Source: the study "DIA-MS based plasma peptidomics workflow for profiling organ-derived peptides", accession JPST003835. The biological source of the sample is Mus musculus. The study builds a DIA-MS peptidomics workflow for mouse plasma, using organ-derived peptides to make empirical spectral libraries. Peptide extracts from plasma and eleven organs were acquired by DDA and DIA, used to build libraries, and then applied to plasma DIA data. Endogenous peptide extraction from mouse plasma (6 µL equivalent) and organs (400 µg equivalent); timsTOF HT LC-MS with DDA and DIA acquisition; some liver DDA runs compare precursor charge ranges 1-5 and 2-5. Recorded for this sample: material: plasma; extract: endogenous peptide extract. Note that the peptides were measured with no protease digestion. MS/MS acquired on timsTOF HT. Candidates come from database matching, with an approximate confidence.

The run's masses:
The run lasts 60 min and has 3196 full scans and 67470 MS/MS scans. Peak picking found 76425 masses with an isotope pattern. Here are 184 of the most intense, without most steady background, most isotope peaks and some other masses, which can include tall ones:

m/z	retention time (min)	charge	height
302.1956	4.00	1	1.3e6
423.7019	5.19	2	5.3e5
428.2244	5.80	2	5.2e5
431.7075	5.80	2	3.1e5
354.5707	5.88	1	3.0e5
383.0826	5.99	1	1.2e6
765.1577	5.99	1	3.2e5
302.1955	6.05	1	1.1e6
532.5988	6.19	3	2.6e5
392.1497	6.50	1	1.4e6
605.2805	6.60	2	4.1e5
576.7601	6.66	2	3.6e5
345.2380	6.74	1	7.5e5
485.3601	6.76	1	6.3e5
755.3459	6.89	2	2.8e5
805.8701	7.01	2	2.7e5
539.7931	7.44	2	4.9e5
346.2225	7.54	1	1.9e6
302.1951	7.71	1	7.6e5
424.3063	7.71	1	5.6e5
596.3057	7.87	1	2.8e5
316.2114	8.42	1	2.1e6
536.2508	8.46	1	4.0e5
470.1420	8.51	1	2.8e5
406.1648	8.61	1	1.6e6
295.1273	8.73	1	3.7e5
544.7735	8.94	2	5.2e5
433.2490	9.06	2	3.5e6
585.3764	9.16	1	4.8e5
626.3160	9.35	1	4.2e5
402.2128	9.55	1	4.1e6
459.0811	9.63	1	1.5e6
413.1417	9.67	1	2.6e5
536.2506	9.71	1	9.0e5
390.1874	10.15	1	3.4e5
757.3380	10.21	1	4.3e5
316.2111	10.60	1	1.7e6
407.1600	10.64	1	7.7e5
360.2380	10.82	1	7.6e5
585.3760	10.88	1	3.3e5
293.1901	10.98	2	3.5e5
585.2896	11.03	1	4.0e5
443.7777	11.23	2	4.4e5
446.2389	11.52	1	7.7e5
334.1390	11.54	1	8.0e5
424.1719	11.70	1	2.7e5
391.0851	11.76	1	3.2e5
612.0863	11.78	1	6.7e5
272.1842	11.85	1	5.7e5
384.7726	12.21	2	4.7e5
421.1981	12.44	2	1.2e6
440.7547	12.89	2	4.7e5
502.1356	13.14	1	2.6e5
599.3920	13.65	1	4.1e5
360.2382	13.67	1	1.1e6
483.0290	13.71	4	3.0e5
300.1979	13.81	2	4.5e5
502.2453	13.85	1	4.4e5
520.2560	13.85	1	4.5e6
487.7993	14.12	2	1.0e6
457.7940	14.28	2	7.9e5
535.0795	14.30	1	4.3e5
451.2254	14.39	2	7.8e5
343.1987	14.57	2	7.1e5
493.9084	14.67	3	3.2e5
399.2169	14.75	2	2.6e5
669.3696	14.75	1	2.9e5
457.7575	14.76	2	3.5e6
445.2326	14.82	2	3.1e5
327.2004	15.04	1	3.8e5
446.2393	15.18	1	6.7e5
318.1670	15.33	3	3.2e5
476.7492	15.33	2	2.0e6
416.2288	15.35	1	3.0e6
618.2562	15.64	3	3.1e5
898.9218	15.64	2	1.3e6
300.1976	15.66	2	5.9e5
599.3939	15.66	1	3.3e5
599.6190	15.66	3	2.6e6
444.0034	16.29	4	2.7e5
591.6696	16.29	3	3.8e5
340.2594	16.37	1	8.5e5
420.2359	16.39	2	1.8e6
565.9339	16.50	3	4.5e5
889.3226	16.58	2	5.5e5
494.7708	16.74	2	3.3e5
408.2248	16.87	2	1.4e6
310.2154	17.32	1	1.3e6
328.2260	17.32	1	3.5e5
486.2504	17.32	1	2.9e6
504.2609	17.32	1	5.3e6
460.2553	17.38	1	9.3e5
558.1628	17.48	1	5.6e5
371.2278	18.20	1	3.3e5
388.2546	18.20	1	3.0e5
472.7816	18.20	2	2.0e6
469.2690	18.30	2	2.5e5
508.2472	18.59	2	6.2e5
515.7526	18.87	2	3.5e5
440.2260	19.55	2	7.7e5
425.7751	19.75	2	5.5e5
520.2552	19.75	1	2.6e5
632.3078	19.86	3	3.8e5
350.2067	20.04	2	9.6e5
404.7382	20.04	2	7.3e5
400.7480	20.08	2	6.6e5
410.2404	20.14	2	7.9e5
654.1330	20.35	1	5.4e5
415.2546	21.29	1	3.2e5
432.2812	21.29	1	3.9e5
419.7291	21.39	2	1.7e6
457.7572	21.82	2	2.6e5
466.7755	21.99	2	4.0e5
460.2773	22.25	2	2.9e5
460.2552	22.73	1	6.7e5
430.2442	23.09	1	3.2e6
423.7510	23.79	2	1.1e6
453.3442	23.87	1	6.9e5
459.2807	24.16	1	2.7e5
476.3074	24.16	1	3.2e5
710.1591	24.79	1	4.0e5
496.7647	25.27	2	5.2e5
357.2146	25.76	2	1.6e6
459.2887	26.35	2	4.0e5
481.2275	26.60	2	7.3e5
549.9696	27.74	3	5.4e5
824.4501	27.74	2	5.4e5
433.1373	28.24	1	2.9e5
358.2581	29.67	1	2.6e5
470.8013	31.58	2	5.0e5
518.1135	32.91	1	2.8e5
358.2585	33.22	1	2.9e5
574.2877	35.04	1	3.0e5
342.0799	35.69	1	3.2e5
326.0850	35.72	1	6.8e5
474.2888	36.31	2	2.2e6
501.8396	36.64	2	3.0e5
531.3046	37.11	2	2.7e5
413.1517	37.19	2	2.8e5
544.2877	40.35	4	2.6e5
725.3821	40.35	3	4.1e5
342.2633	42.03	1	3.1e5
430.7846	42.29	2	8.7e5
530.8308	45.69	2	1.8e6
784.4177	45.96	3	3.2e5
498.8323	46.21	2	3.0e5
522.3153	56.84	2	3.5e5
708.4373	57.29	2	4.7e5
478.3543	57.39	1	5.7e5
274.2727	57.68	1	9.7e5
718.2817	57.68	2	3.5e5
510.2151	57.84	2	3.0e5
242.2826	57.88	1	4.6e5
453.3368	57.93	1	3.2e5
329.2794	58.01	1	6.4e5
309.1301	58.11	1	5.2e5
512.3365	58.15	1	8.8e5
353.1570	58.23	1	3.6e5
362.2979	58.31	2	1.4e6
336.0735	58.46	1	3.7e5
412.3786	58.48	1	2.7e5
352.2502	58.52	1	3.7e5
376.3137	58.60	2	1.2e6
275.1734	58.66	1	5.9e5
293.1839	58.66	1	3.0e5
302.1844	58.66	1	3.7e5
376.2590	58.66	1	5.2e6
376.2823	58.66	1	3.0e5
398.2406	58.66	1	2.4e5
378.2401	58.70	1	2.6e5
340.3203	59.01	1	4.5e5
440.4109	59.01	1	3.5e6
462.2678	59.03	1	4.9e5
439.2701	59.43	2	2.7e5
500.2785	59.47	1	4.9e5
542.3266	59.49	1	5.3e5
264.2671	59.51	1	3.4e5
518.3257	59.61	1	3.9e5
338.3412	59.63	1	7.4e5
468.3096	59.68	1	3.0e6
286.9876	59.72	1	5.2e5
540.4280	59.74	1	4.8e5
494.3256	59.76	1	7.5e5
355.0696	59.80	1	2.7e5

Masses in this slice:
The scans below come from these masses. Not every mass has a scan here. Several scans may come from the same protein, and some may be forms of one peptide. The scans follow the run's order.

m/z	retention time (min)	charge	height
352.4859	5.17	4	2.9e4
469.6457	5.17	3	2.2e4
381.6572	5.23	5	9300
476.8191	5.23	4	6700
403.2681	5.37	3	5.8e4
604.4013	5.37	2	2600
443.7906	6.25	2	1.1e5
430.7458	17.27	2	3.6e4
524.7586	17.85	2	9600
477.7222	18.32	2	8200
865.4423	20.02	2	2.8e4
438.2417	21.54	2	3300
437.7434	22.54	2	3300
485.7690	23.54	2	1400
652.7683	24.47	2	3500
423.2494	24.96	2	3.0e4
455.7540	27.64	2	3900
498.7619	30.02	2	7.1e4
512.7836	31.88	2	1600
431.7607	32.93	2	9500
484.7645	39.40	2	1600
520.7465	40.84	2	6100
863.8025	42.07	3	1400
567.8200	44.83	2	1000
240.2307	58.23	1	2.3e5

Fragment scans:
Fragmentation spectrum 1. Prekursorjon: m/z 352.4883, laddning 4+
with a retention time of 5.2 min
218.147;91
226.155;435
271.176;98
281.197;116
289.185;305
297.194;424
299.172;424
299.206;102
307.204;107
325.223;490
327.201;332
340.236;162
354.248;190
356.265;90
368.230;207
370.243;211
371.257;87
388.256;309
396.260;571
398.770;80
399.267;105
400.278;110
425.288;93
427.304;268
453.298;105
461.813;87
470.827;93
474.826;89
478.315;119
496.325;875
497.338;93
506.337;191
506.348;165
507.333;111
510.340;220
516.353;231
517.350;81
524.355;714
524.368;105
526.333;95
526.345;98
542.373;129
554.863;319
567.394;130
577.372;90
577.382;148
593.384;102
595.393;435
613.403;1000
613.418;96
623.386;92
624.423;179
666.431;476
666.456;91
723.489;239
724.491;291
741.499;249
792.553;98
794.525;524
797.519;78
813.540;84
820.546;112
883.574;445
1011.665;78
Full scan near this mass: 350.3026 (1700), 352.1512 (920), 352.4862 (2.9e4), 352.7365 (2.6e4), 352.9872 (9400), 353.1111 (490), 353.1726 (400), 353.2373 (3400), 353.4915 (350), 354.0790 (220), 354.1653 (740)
Peak identities: 218.15 is y2, 289.19 is y3, 388.26 is y4, 516.35 is y5, 613.40 is y6, 307.20 is y6^2, 741.50 is y7, 371.26 is y7^2, 883.57 is y9, 1011.67 is y10, 506.34 is y10^2, 554.86 is y11^2, 370.24 is y11^3, 299.21 is b3, 396.26 is b4, 524.36 is b5, 595.39 is b6, 666.43 is b7, 794.53 is b8, 510.34 is b10^2, 271.18 is y3-18, 281.20 is b3-18, 506.35 is b5-18, 507.33 is b5-17, 577.38 is b6-18, 567.39 is a6, 226.16 is int(KP), 297.19 is int(PKA), 325.22 is int(VKP), 354.25 is int(KPK), 368.23 is int(PKAA), 425.29 is int(KPKA), 427.30 is int(KVAK), 496.33 is int(PKAAK)
Potential peptides:
1. AVKPKAAKPKVAKA [0.99]
From: Histone H1.2 (H1-2, P15864)

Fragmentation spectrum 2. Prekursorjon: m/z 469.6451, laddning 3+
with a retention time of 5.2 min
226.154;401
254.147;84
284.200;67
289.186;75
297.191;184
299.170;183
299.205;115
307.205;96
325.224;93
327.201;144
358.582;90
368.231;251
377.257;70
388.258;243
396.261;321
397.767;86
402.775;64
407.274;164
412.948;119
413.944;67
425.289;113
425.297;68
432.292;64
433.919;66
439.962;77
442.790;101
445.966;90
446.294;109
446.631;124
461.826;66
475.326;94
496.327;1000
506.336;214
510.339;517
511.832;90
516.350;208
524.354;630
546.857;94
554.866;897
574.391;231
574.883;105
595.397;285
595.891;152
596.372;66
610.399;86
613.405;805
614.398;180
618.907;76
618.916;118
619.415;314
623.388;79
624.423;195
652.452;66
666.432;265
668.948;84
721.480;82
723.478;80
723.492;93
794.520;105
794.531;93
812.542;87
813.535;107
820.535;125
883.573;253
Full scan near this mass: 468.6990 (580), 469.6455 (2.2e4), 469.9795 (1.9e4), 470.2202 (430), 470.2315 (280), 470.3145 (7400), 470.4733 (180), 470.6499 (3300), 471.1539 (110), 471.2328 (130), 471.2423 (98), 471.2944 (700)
Same neutral mass as scan 1, in a different charge state and at about the same time. Shared peaks include scan 1's y3, y4, y5, y6, y6^2, y9, y10^2 and y11^2.
Peak identities: 289.19 is y3, 388.26 is y4, 516.35 is y5, 613.41 is y6, 307.21 is y6^2, 812.54 is y8, 883.57 is y9, 506.34 is y10^2, 554.87 is y11^2, 618.91 is y12^2, 445.97 is y13^3, 299.21 is b3, 396.26 is b4, 524.35 is b5, 595.40 is b6, 666.43 is b7, 794.52 is b8, 397.77 is b8^2, 446.29 is b9^2, 510.34 is b10^2, 596.37 is y6-17, 610.40 is y12-17^2, 226.15 is int(KP), 297.19 is int(PKA), 325.22 is int(VKP), 368.23 is int(PKAA), 425.29 is int(KPKA), 496.33 is int(PKAAK)
Potential peptides:
1. AVKPKAAKPKVAKA [0.99]
From: Histone H1.2 (H1-2, P15864)

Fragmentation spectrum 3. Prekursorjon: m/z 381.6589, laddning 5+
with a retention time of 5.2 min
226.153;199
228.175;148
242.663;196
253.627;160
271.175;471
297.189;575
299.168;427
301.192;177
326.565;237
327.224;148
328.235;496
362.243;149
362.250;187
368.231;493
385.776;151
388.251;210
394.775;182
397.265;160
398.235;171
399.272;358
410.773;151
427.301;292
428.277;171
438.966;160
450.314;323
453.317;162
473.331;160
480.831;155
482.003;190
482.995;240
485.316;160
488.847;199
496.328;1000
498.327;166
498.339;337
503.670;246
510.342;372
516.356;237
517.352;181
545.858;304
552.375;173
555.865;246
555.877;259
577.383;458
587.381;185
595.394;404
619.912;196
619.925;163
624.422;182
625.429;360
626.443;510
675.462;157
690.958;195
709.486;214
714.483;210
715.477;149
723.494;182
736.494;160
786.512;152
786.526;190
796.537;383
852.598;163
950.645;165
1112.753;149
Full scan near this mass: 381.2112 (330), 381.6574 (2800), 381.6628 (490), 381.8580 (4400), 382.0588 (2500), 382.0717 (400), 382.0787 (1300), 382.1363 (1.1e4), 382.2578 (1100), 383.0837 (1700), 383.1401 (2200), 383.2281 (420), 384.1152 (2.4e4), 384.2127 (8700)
Against scan 1, the neutral mass is about 497.33 Da heavier. Recurring here: scan 1's b6 and b10^2. Moved by the same mass, divided by the ion's charge: scan 1's y2 to 715.48 (y7 here), y3 to 786.53 (y8 here), y6^2 to 555.88 (y11^2 here), y7^2 to 619.93 (y12^2 here).
Peak identities: 388.25 is y4, 516.36 is y5, 587.38 is y6, 715.48 is y7, 786.53 is y8, 555.88 is y11^2, 619.93 is y12^2, 690.96 is y14^2, 503.67 is y15^3, 595.39 is b6, 510.34 is b10^2, 397.27 is b12^3, 577.38 is b6-18, 271.18 is int(KAA), 328.24 is int(KAK), 368.23 is int(PKAA), 399.27 is int(KAAK), 427.30 is int(KVAK), 453.32 is int(VKPK), 496.33 is int(PKAAK)
Potential peptides:
1. AVKPKAAKPKVAKAKKVAA [0.99]
From: Histone H1.2 (H1-2, P15864)

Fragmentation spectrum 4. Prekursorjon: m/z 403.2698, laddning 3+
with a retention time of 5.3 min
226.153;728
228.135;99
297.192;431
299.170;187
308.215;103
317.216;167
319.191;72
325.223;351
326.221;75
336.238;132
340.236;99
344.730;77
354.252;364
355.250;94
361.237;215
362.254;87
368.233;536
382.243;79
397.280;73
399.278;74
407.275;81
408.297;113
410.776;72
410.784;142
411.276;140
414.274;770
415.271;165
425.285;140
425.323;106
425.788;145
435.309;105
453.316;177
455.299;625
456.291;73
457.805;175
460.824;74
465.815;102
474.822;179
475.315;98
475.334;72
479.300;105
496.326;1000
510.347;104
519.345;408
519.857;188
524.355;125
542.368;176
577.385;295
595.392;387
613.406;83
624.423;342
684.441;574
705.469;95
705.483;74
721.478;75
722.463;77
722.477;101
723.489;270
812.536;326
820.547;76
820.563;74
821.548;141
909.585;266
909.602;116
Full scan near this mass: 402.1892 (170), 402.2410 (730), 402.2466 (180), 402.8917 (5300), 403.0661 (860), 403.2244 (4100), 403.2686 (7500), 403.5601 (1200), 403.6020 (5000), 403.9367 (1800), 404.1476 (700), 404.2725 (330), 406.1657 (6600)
Against scan 2, the neutral mass is about 199.13 Da lighter. Shared peaks include that scan's b5, b6 and b10^2. Shifted by that mass, divided by the ion's charge: scan 2's y5 to 317.22 (y3 here), y6 to 414.27 (y4 here), y8 to 613.41 (y6 here), y9 to 684.44 (y7 here), y11^2 to 455.30 (y9^2 here).
Peak identities: 317.22 is y3, 414.27 is y4, 542.37 is y5, 613.41 is y6, 684.44 is y7, 812.54 is y8, 909.59 is y9, 455.30 is y9^2, 519.35 is y10^2, 524.36 is b5, 595.39 is b6, 510.35 is b10^2, 577.39 is b6-18, 297.19 is int(PKA), 325.22 is int(VKP), 354.25 is int(KPK), 425.29 is int(KPKA), 453.32 is int(VKPK), 496.33 is int(PKAAK)
Potential peptides:
1. AVKPKAAKPKVA [0.99]
From: Histone H1.2 (H1-2, P15864)

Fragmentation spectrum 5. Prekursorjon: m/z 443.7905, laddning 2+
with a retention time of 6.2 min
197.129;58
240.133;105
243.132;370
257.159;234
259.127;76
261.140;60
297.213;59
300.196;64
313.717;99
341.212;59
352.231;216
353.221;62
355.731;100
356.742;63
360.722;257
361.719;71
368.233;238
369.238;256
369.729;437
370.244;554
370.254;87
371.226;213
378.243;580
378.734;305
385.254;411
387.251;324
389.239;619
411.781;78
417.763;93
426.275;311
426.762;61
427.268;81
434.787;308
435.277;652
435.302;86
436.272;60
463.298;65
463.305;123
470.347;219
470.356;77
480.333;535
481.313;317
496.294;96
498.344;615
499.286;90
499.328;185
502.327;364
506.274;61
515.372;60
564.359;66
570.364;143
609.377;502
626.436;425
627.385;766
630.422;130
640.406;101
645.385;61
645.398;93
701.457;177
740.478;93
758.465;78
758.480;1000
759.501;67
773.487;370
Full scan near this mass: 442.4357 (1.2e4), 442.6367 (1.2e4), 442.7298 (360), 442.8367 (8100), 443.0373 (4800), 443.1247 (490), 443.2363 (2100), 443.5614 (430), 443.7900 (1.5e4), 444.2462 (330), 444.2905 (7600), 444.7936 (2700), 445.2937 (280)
Peak identities: 261.14 is y2, 389.24 is y3, 502.33 is y4, 630.42 is y5, 701.46 is y6, 758.48 is y7, 257.16 is b3, 385.25 is b4, 498.34 is b5, 626.44 is b6, 313.72 is b6^2, 378.24 is b7^2, 243.13 is y2-18, 371.23 is y3-18, 740.48 is y7-18, 240.13 is b3-17, 368.23 is b4-17, 480.33 is b5-18, 481.31 is b5-17, 369.24 is b7-18^2, 369.73 is b7-17^2, 470.35 is a5, 434.79 is p-18^2, 435.28 is p-17^2, 370.24 is int(GAKI), 499.33 is int(KIKE)
Potential peptides:
1. KGAKIKEL [0.99]
From: Heterogeneous nuclear ribonucleoprotein K (Hnrnpk, P61979)

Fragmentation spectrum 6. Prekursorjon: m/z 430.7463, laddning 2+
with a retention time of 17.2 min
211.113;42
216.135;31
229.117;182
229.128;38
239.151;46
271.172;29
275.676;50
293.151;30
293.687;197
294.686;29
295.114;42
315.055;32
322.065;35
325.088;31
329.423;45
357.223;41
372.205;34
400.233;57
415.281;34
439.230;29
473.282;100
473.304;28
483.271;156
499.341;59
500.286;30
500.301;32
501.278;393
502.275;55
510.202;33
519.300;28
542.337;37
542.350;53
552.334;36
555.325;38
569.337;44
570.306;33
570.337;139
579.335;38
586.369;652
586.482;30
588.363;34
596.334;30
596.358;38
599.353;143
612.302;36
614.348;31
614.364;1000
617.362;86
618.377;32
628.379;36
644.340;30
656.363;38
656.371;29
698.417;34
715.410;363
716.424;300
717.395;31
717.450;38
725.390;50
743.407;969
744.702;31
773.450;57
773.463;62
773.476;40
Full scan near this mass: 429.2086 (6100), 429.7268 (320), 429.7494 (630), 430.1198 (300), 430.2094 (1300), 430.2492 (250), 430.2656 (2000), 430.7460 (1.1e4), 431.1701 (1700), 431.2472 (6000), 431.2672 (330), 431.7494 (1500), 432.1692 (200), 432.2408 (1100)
Peak identities: 617.36 is y5, 716.42 is y6, 773.45 is y7, 400.23 is b4, 501.28 is b5, 614.36 is b6, 743.41 is b7, 372.21 is b7^2, 229.12 is y2-18, 599.35 is y5-18, 698.42 is y6-18, 483.27 is b5-18, 596.36 is b6-18, 725.39 is b7-18, 216.14 is a3, 473.28 is a5, 586.37 is a6, 715.41 is a7, 357.22 is int(VRT), 500.29 is int(RTLE)
Potential peptides:
1. SGVRTLEV [0.99]
From: Protein FAM135A (Fam135a, Q6NS59)

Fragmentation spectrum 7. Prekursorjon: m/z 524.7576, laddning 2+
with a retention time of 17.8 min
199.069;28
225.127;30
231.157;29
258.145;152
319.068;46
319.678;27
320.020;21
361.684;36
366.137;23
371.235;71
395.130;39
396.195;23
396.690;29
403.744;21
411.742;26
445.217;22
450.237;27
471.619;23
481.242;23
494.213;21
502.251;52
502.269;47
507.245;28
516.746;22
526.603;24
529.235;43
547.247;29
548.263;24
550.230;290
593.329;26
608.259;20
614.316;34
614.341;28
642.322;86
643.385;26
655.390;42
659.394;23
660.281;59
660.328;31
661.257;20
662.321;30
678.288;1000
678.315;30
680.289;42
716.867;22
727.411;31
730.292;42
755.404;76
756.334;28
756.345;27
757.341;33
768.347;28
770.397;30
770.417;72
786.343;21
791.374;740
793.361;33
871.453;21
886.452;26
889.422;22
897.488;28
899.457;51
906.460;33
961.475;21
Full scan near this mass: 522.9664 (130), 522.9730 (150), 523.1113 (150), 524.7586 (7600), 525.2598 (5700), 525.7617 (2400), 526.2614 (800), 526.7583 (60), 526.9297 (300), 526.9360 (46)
Peak identities: 550.23 is y4, 678.29 is y5, 791.37 is y6, 396.20 is y6^2, 961.48 is y8, 481.24 is y8^2, 258.15 is b3, 371.24 is b4, 655.39 is b6, 770.42 is b7, 899.46 is b8, 450.24 is b8^2, 660.28 is y5-18, 661.26 is y5-17, 886.45 is y7-18, 529.24 is int(QRDE)
Potential peptides:
1. SGLLQRDEM [0.99]
From: SUN domain-containing protein 2 (Sun2, Q8BJS4)

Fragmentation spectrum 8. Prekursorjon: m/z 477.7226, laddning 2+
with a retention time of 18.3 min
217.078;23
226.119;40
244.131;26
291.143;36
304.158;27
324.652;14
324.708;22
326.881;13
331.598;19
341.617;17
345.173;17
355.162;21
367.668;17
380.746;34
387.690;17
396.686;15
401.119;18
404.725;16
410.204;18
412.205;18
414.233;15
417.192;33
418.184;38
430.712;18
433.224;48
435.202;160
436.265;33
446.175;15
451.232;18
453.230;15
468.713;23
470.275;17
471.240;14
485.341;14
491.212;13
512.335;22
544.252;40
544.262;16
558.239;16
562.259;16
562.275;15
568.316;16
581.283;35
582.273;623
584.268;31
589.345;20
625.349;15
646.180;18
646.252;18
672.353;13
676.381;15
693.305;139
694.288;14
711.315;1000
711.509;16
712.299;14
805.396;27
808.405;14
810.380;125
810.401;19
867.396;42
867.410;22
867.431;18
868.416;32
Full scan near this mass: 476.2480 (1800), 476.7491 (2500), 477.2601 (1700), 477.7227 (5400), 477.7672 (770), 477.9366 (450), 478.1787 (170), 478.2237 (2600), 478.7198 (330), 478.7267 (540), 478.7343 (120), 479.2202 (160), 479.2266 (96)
Peak identities: 435.20 is y3, 582.27 is y4, 711.32 is y5, 810.38 is y6, 867.40 is y7, 244.13 is b3, 805.40 is b7, 417.19 is y3-18, 693.31 is y5-18, 694.29 is y5-17, 396.69 is y6-18^2, 226.12 is b3-18, 355.16 is b4-18, 468.71 is p-18^2, 433.22 is int(EFR), 562.26 is int(EFRE)
Potential peptides:
1. SGVEFREM [0.99]
From: Transcriptional regulator ATRX (Atrx, Q61687)

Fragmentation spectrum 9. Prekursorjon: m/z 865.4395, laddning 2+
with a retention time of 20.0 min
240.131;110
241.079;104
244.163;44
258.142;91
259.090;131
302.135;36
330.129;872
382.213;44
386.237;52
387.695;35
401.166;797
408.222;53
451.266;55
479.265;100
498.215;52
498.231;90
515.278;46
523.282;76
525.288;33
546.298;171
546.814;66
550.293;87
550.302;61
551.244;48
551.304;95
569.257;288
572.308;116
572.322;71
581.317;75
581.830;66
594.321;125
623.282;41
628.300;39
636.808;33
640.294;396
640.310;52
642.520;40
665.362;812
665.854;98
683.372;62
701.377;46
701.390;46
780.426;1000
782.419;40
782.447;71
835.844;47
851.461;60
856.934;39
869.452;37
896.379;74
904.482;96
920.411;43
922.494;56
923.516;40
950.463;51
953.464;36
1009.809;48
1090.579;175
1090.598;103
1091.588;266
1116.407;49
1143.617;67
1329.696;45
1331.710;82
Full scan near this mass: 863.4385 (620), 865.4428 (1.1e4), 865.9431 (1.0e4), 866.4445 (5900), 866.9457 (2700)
Peak identities: 258.14 is y3, 386.24 is y4, 515.28 is y5, 683.37 is y7, 780.43 is y8, 851.46 is y9, 922.49 is y10, 1090.60 is y12, 581.32 is y13^2, 1329.70 is y15, 665.36 is y15^2, 259.09 is b2, 330.13 is b3, 401.17 is b4, 498.22 is b5, 569.26 is b6, 640.29 is b7, 950.46 is b11, 904.48 is y10-18, 1143.62 is y13-18, 572.31 is y13-18^2, 241.08 is b2-18, 551.24 is b6-18, 302.14 is a3, 856.93 is p-17^2, 408.22 is int(PAAPA), 594.32 is int(PPAEKA)
Potential peptides:
1. [Acetyl]-SEAAPAAPAAAPPAEKAPA [0.99]
From: Histone H1.2 (H1-2, P15864)

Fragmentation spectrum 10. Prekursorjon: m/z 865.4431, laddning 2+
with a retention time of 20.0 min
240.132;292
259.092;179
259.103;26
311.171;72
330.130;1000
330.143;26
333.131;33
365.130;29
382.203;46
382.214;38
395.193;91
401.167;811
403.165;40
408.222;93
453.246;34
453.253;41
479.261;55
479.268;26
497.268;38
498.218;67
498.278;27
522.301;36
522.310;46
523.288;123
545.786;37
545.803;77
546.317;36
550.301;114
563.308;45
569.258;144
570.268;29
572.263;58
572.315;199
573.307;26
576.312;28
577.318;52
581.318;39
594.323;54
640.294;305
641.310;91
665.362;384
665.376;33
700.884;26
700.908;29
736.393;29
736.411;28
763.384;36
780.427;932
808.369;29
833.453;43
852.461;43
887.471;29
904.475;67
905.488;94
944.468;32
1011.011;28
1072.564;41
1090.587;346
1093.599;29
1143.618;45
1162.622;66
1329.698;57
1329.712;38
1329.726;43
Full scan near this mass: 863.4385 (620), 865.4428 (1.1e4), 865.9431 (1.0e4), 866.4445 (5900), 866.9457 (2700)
Same precursor as scan 9 and at about the same time. Shared peaks include that scan's b5, b6, b7, y8, y12, y13^2, y15 and y15^2.
Peak identities: 780.43 is y8, 497.27 is y11^2, 1090.59 is y12, 545.80 is y12^2, 581.32 is y13^2, 1329.71 is y15, 665.36 is y15^2, 700.88 is y16^2, 736.39 is y17^2, 259.09 is b2, 330.13 is b3, 401.17 is b4, 498.22 is b5, 569.26 is b6, 640.29 is b7, 808.37 is b9, 240.13 is y3-18, 763.38 is y8-17, 833.45 is y9-18, 904.48 is y10-18, 905.49 is y10-17, 453.25 is y10-17^2, 1072.56 is y12-18, 1143.62 is y13-18, 572.32 is y13-18^2, 311.17 is int(AAPA), 395.19 is int(PPAE), 408.22 is int(PAAPA), 479.26 is int(PAAPAA), 523.29 is int(PPAEK), 594.32 is int(PPAEKA)
Potential peptides:
1. [Acetyl]-SEAAPAAPAAAPPAEKAPA [0.99]
From: Histone H1.2 (H1-2, P15864)

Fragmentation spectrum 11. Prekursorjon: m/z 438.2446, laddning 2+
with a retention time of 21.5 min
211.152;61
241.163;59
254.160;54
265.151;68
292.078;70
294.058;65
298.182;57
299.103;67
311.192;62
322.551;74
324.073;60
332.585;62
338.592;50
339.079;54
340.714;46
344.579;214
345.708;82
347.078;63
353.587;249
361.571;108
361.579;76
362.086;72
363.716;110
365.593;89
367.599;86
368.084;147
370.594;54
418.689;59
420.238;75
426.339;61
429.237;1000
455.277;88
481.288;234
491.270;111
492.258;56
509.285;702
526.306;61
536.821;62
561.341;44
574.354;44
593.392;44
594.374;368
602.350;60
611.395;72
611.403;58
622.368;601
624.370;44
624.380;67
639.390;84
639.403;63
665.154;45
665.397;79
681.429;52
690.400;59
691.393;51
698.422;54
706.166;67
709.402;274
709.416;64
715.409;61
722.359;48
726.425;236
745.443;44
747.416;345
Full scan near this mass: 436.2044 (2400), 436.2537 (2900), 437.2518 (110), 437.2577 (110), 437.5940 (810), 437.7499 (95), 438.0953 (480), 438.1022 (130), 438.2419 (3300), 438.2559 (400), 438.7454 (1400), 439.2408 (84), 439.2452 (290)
Peak identities: 690.40 is y6, 345.71 is y6^2, 747.42 is y7, 455.28 is b4, 526.31 is b5, 639.39 is b6, 726.43 is b7, 363.72 is b7^2, 509.29 is b5-17, 622.37 is b6-17, 311.19 is b6-18^2, 709.40 is b7-17, 611.40 is a6, 429.24 is p-18^2
Potential peptides:
1. QGLRALSM [0.95]
From: MMS19 nucleotide excision repair protein homolog (Mms19, Q9D071)

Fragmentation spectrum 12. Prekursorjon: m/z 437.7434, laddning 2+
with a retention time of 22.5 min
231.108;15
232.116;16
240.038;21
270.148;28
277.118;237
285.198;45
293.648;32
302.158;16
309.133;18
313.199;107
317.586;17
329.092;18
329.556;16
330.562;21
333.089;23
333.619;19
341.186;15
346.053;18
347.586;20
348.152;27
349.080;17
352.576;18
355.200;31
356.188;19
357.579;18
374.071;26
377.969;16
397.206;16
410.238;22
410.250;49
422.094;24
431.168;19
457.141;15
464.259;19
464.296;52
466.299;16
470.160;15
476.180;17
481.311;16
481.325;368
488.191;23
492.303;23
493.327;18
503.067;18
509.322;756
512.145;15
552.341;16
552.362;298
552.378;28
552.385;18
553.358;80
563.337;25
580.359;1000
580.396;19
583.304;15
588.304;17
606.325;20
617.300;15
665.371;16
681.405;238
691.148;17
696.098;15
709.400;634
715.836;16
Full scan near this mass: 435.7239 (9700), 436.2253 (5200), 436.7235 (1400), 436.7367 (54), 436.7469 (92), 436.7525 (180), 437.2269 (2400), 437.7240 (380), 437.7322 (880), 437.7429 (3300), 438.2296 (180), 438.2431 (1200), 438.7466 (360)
Peak identities: 313.20 is b3, 410.25 is b4, 509.32 is b5, 580.36 is b6, 709.40 is b7, 355.20 is b7^2, 277.12 is y2-18, 348.15 is y3-18, 492.30 is b5-17, 563.34 is b6-17, 285.20 is a3, 481.33 is a5, 552.36 is a6, 681.41 is a7, 397.21 is int(PVAE)
Potential peptides:
1. RGVPVAEF [0.95]
From: NAD-dependent protein deacylase sirtuin-5, mitochondrial (Sirt5, Q8K2C6)

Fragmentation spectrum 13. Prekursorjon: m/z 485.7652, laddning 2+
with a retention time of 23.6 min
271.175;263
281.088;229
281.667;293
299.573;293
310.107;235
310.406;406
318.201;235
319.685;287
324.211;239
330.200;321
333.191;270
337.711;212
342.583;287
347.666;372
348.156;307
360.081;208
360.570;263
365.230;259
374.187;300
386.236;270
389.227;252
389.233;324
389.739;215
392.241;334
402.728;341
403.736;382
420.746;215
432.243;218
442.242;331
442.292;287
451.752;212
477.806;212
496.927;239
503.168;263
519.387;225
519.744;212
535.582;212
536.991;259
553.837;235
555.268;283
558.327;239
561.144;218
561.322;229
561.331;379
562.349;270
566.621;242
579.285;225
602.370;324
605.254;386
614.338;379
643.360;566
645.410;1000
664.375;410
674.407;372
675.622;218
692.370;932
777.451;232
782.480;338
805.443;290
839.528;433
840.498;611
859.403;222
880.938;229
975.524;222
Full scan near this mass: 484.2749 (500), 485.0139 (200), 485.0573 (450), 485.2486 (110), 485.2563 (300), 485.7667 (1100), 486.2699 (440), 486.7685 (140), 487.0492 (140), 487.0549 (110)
Peak identities: 645.41 is y5, 782.48 is y6, 579.29 is b5, 692.37 is b6, 805.44 is b7, 664.38 is a6
Potential peptides:
1. MGHRPLLF [0.60]
From: Ubiquitin carboxyl-terminal hydrolase 9X (Usp9x, P70398) (or a close relative), if the peptide is right

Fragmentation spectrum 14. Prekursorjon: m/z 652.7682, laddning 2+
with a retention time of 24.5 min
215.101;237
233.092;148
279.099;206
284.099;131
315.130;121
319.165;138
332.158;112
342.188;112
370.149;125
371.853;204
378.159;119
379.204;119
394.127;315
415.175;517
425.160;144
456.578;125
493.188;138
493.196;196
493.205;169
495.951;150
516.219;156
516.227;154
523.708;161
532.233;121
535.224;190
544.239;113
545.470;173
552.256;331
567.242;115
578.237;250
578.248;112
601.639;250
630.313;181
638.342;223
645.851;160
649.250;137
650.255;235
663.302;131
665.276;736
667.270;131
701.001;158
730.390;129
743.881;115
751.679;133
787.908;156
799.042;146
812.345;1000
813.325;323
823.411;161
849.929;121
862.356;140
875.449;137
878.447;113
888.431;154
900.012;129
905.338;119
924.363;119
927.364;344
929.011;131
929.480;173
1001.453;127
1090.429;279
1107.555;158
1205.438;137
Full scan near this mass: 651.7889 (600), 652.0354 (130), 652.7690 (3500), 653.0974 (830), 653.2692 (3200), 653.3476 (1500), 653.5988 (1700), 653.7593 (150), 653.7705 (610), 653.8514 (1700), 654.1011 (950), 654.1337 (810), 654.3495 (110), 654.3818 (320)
Peak identities: 415.18 is y3, 578.24 is y4, 665.28 is y5, 812.35 is y6, 927.36 is y7, 1090.43 is y8, 1205.44 is y9, 215.10 is b2, 378.16 is b3, 493.20 is b4, 516.22 is int(SYHQ)
Potential peptides:
1. VDYDFSYHQM [0.99]
From: Mini-chromosome maintenance complex-binding protein (Mcmbp, Q8R3C0)

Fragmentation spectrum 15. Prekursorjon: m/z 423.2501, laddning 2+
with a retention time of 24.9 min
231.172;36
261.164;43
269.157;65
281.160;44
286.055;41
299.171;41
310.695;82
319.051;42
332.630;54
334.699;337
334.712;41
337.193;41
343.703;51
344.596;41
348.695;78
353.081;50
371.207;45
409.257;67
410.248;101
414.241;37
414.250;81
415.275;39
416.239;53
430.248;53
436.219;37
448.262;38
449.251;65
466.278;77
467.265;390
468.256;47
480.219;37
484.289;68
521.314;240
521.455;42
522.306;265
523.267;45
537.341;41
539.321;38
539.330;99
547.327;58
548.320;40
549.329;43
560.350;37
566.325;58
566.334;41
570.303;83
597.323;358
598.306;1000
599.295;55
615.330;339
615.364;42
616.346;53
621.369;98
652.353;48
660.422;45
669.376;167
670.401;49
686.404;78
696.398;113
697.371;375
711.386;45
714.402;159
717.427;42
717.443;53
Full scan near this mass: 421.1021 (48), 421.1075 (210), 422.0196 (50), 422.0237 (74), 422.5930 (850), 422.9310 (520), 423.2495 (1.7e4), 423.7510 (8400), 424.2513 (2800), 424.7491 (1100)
Peak identities: 231.17 is y2, 547.33 is y5, 660.42 is y6, 717.43 is y7, 299.17 is b3, 484.29 is b5, 615.33 is b6, 714.40 is b7, 281.16 is b3-18, 409.26 is b4-18, 410.25 is b4-17, 466.28 is b5-18, 467.27 is b5-17, 597.32 is b6-18, 598.31 is b6-17, 696.40 is b7-18, 697.37 is b7-17, 348.70 is b7-18^2, 686.40 is a7, 414.24 is p-18^2, 430.25 is int(IKGM)
Potential peptides:
1. QGIKGMVL [0.99]
From: Carboxypeptidase N catalytic chain (Cpn1, Q9JJN5)

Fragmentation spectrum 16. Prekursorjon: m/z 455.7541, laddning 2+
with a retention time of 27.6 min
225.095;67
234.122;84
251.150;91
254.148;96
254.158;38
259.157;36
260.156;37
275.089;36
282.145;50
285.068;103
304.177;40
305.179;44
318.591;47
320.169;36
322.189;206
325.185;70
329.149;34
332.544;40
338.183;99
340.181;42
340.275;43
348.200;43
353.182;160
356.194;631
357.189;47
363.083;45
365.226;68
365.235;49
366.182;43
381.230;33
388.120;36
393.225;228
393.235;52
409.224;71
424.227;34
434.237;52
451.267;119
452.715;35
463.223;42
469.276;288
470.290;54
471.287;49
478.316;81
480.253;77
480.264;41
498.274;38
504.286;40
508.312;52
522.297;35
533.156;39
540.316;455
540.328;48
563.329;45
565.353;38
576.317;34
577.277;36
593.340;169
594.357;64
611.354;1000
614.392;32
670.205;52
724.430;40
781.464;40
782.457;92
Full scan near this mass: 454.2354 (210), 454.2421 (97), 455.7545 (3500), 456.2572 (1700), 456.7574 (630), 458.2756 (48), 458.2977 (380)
Peak identities: 356.19 is y3, 469.28 is y4, 540.32 is y5, 611.35 is y6, 724.43 is y7, 781.46 is y8, 338.18 is y3-18, 451.27 is y4-18, 522.30 is y5-18, 593.34 is y6-18, 282.15 is b3-18, 353.18 is b4-18, 424.23 is b5-18, 251.15 is int(LH), 322.19 is int(ALH), 393.23 is int(AALH), 409.22 is int(ALHS)
Potential peptides:
1. EGLAALHSL [0.99]
From: MMS19 nucleotide excision repair protein homolog (Mms19, Q9D071)

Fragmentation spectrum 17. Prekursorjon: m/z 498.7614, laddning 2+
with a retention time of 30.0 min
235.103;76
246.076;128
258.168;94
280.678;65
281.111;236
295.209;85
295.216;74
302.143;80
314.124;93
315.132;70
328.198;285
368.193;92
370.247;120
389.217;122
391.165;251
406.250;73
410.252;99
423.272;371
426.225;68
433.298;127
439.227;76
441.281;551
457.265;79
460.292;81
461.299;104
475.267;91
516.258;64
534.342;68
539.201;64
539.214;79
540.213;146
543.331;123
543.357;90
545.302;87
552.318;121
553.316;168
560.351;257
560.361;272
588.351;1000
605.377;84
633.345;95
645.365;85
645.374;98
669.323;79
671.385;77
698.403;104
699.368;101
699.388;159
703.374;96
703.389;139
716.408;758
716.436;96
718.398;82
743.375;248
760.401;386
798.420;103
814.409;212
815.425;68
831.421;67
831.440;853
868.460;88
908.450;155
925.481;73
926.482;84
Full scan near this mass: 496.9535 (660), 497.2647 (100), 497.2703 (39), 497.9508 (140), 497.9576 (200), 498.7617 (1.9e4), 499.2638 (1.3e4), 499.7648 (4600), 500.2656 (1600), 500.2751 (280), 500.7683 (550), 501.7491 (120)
Peak identities: 281.11 is y2, 669.32 is y5, 868.46 is y7, 925.48 is y8, 328.20 is b4, 441.28 is b5, 588.35 is b6, 716.41 is b7, 831.44 is b8, 391.17 is y3-18, 539.21 is y4-17, 908.45 is y8-17, 423.27 is b5-18, 698.40 is b7-18, 699.39 is b7-17, 814.41 is b8-17, 560.35 is a6, 370.25 is int(GAKL), 389.22 is int(LFQ), 460.29 is int(AKLF), 926.48 is y8 isotope
Potential peptides:
1. AGAKLFQDF [0.99]
From: Transcriptional regulator ATRX (Atrx, Q61687)

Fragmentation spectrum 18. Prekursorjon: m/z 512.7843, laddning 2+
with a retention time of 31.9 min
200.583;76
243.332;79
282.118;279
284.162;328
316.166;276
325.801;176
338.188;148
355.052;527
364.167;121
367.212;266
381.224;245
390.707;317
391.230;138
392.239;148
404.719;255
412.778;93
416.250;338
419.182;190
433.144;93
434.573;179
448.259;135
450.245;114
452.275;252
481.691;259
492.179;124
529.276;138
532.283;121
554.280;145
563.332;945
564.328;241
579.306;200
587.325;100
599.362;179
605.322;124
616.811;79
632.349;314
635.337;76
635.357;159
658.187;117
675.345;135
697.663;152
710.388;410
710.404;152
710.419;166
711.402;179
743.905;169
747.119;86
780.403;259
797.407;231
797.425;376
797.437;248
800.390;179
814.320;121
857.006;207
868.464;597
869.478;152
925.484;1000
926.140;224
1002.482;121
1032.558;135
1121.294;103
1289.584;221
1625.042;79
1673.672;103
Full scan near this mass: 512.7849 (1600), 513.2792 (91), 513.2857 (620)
Peak identities: 450.25 is y3, 563.33 is y4, 710.40 is y5, 797.43 is y6, 868.46 is y7, 925.48 is y8, 780.40 is y6-17, 390.71 is y6-17^2
Potential peptides:
1. VGASFLQRF [0.99]
From: Aspartate aminotransferase, mitochondrial (Got2, P05202)

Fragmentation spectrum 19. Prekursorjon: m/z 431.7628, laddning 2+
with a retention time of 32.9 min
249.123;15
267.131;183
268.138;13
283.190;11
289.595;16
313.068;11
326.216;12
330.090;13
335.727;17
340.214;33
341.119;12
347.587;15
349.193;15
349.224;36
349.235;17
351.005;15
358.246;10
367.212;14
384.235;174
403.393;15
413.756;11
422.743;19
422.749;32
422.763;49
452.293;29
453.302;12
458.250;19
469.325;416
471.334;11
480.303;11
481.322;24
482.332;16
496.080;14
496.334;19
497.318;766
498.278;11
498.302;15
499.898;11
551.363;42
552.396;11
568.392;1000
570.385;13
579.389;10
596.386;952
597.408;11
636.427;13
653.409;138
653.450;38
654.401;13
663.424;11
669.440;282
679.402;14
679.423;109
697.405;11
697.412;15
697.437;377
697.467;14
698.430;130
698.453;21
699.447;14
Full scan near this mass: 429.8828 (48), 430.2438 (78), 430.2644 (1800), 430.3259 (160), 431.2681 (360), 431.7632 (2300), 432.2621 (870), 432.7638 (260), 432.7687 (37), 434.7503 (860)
Peak identities: 267.13 is y2, 384.24 is b4, 497.32 is b5, 596.39 is b6, 697.44 is b7, 349.22 is b7^2, 249.12 is y2-18, 367.21 is b4-17, 679.42 is b7-18, 340.21 is b7-18^2, 469.33 is a5, 568.39 is a6, 669.44 is a7, 422.75 is p-18^2
Potential peptides:
1. RGIGIVTF [0.98]
From: Heterogeneous nuclear ribonucleoprotein M (Hnrnpm, Q9D0E1)

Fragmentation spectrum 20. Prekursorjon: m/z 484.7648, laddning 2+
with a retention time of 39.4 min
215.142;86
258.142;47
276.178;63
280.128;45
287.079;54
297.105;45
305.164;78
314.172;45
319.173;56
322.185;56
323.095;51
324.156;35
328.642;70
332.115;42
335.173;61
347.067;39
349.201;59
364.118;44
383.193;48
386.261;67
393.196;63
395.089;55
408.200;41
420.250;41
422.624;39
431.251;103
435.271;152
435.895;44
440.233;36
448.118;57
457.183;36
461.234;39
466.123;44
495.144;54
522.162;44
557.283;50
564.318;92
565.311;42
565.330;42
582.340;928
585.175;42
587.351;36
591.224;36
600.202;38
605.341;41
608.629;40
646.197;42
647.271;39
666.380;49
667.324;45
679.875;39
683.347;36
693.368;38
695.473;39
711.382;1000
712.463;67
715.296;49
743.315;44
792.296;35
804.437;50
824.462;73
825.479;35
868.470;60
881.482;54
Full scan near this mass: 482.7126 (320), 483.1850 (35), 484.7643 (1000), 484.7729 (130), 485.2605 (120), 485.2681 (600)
Peak identities: 322.19 is y2, 435.27 is y3, 582.34 is y4, 711.38 is y5, 824.46 is y6, 881.48 is y7, 258.14 is b3, 305.16 is y2-17, 565.31 is y4-17, 693.37 is y5-18
Potential peptides:
1. SGLEFIRF [0.99]
From: Pleckstrin homology domain-containing family M member 2 (Plekhm2, Q80TQ5)

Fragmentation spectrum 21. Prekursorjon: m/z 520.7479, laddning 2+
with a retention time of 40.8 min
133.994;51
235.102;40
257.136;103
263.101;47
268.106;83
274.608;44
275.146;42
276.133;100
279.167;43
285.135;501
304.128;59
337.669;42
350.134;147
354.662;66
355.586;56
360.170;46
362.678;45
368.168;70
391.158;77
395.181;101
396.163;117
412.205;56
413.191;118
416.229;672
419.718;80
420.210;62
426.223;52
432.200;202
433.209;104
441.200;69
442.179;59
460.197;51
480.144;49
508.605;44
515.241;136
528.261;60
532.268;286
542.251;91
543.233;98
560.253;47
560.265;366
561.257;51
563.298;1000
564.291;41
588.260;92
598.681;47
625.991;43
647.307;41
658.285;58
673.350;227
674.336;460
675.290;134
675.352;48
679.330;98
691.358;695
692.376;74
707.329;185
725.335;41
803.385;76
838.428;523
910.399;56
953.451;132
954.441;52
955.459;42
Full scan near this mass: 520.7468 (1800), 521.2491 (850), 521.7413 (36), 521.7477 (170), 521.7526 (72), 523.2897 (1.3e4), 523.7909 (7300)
Peak identities: 279.17 is y2, 416.23 is y3, 563.30 is y4, 691.36 is y5, 838.43 is y6, 419.72 is y6^2, 953.45 is y7, 350.13 is b3, 674.34 is y5-17, 337.67 is y5-17^2, 263.10 is int(DF), 276.13 is int(FQ), 285.14 is int(FH), 413.19 is int(QFH), 432.20 is int(FHF), 560.27 is int(FQFH)
Potential peptides:
1. SDFQFHFL [0.99]
From: Ubiquitin carboxyl-terminal hydrolase 9X (Usp9x, P70398)

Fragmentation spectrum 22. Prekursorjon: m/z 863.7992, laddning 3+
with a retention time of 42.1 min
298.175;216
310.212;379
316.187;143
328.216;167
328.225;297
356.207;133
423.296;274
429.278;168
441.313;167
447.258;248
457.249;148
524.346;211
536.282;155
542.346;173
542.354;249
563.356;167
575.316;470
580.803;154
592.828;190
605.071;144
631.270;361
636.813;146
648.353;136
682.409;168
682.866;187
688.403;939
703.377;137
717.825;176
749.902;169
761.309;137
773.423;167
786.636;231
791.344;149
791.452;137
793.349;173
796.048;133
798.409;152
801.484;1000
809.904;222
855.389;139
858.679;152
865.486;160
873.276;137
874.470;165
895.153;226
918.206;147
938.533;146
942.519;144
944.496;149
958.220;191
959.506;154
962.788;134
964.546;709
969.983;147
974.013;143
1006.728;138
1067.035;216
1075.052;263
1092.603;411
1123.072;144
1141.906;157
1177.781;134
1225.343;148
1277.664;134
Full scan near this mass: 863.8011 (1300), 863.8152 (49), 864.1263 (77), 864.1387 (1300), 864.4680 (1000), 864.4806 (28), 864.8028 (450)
Peak identities: 447.26 is y4, 575.32 is y5, 688.40 is y6, 801.48 is y7, 964.55 is y8, 1092.60 is y9, 1277.66 is y11, 703.38 is y12^2, 1075.05 is y19^2, 328.23 is b3, 441.31 is b4, 542.35 is b5, 316.19 is y3-17, 1123.07 is y20-17^2, 310.21 is b3-18, 423.30 is b4-18, 524.35 is b5-18, 682.41 is b7-18
Potential peptides:
1. IITITGTQDQIQNAQYLLQNSVK [0.99]
From: Heterogeneous nuclear ribonucleoprotein K (Hnrnpk, P61979)

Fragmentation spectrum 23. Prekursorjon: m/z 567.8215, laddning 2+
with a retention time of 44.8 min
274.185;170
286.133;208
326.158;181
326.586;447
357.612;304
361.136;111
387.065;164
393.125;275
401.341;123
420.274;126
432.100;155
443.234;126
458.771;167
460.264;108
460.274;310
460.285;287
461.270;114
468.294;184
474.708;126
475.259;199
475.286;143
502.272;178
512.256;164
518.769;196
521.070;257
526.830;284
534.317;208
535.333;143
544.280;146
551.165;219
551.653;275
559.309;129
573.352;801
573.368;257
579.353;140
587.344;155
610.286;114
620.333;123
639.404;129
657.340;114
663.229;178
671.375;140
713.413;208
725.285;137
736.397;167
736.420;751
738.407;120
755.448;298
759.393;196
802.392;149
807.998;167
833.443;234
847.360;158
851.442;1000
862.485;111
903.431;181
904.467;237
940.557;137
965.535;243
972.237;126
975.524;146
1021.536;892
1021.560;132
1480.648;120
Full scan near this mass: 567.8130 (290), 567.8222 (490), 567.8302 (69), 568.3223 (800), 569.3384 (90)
Peak identities: 274.19 is y2, 460.26 is y3, 573.35 is y4, 736.42 is y5, 851.44 is y6, 1021.54 is y8, 443.23 is y3-17, 833.44 is y6-18, 502.27 is y8-18^2, 544.28 is b5-18, 559.31 is p-17^2
Potential peptides:
1. IGLDYLWRV [0.99]
From: Ubiquitin carboxyl-terminal hydrolase 9X (Usp9x, P70398)

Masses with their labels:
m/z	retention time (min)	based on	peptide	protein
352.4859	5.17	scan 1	AVKPKAAKPKVAKA	H1-2
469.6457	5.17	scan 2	AVKPKAAKPKVAKA	H1-2
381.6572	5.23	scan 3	AVKPKAAKPKVAKAKKVAA	H1-2
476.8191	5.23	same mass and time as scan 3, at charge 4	AVKPKAAKPKVAKAKKVAA	H1-2
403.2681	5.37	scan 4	AVKPKAAKPKVA	H1-2
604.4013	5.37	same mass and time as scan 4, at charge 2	AVKPKAAKPKVA	H1-2
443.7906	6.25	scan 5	KGAKIKEL	Hnrnpk
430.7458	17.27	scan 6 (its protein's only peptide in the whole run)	SGVRTLEV	Fam135a (rests on one peptide)
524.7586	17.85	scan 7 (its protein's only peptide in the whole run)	SGLLQRDEM	Sun2 (rests on one peptide)
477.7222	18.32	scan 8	SGVEFREM	Atrx
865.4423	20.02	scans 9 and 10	[Acetyl]-SEAAPAAPAAAPPAEKAPA	H1-2
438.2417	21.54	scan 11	QGLRALSM	Mms19
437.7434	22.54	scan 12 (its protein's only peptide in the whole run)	RGVPVAEF	Sirt5 (rests on one peptide)
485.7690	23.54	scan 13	MGHRPLLF (uncertain)	Usp9x (or a close relative), if the peptide is right
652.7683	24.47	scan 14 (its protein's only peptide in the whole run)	VDYDFSYHQM	Mcmbp (rests on one peptide)
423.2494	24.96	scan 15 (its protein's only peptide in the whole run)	QGIKGMVL	Cpn1 (rests on one peptide)
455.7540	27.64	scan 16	EGLAALHSL	Mms19
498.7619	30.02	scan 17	AGAKLFQDF	Atrx
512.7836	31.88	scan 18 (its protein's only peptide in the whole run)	VGASFLQRF	Got2 (rests on one peptide)
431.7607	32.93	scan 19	RGIGIVTF	Hnrnpm
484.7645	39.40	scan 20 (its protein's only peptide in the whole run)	SGLEFIRF	Plekhm2 (rests on one peptide)
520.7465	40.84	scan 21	SDFQFHFL	Usp9x
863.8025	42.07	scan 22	IITITGTQDQIQNAQYLLQNSVK	Hnrnpk
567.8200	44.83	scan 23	IGLDYLWRV	Usp9x
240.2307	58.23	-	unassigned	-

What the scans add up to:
- Scans 1, 2, 3, 4, 9 and 10: 4 peptides of Histone H1.2 (H1-2, P15864). These scans cover residues 2-20 and 191-209 of its 212 residues.
- Scans 5 and 22: 2 peptides of Heterogeneous nuclear ribonucleoprotein K (Hnrnpk, P61979). These scans cover residues 163-170 and 434-456 of its 463 residues.
- Scans 8 and 17: 2 peptides of Transcriptional regulator ATRX (Atrx, Q61687). These scans cover residues 882-889 and 1853-1861 of its 2476 residues.
- Scans 11 and 16: 2 peptides of MMS19 nucleotide excision repair protein homolog (Mms19, Q9D071). These scans cover residues 112-119 and 321-329 of its 1031 residues.
- Scans 21 and 23: 2 peptides of Ubiquitin carboxyl-terminal hydrolase 9X (Usp9x, P70398). These scans cover residues 769-777 and 1111-1118 of its 2559 residues. Scan 13 may belong here too.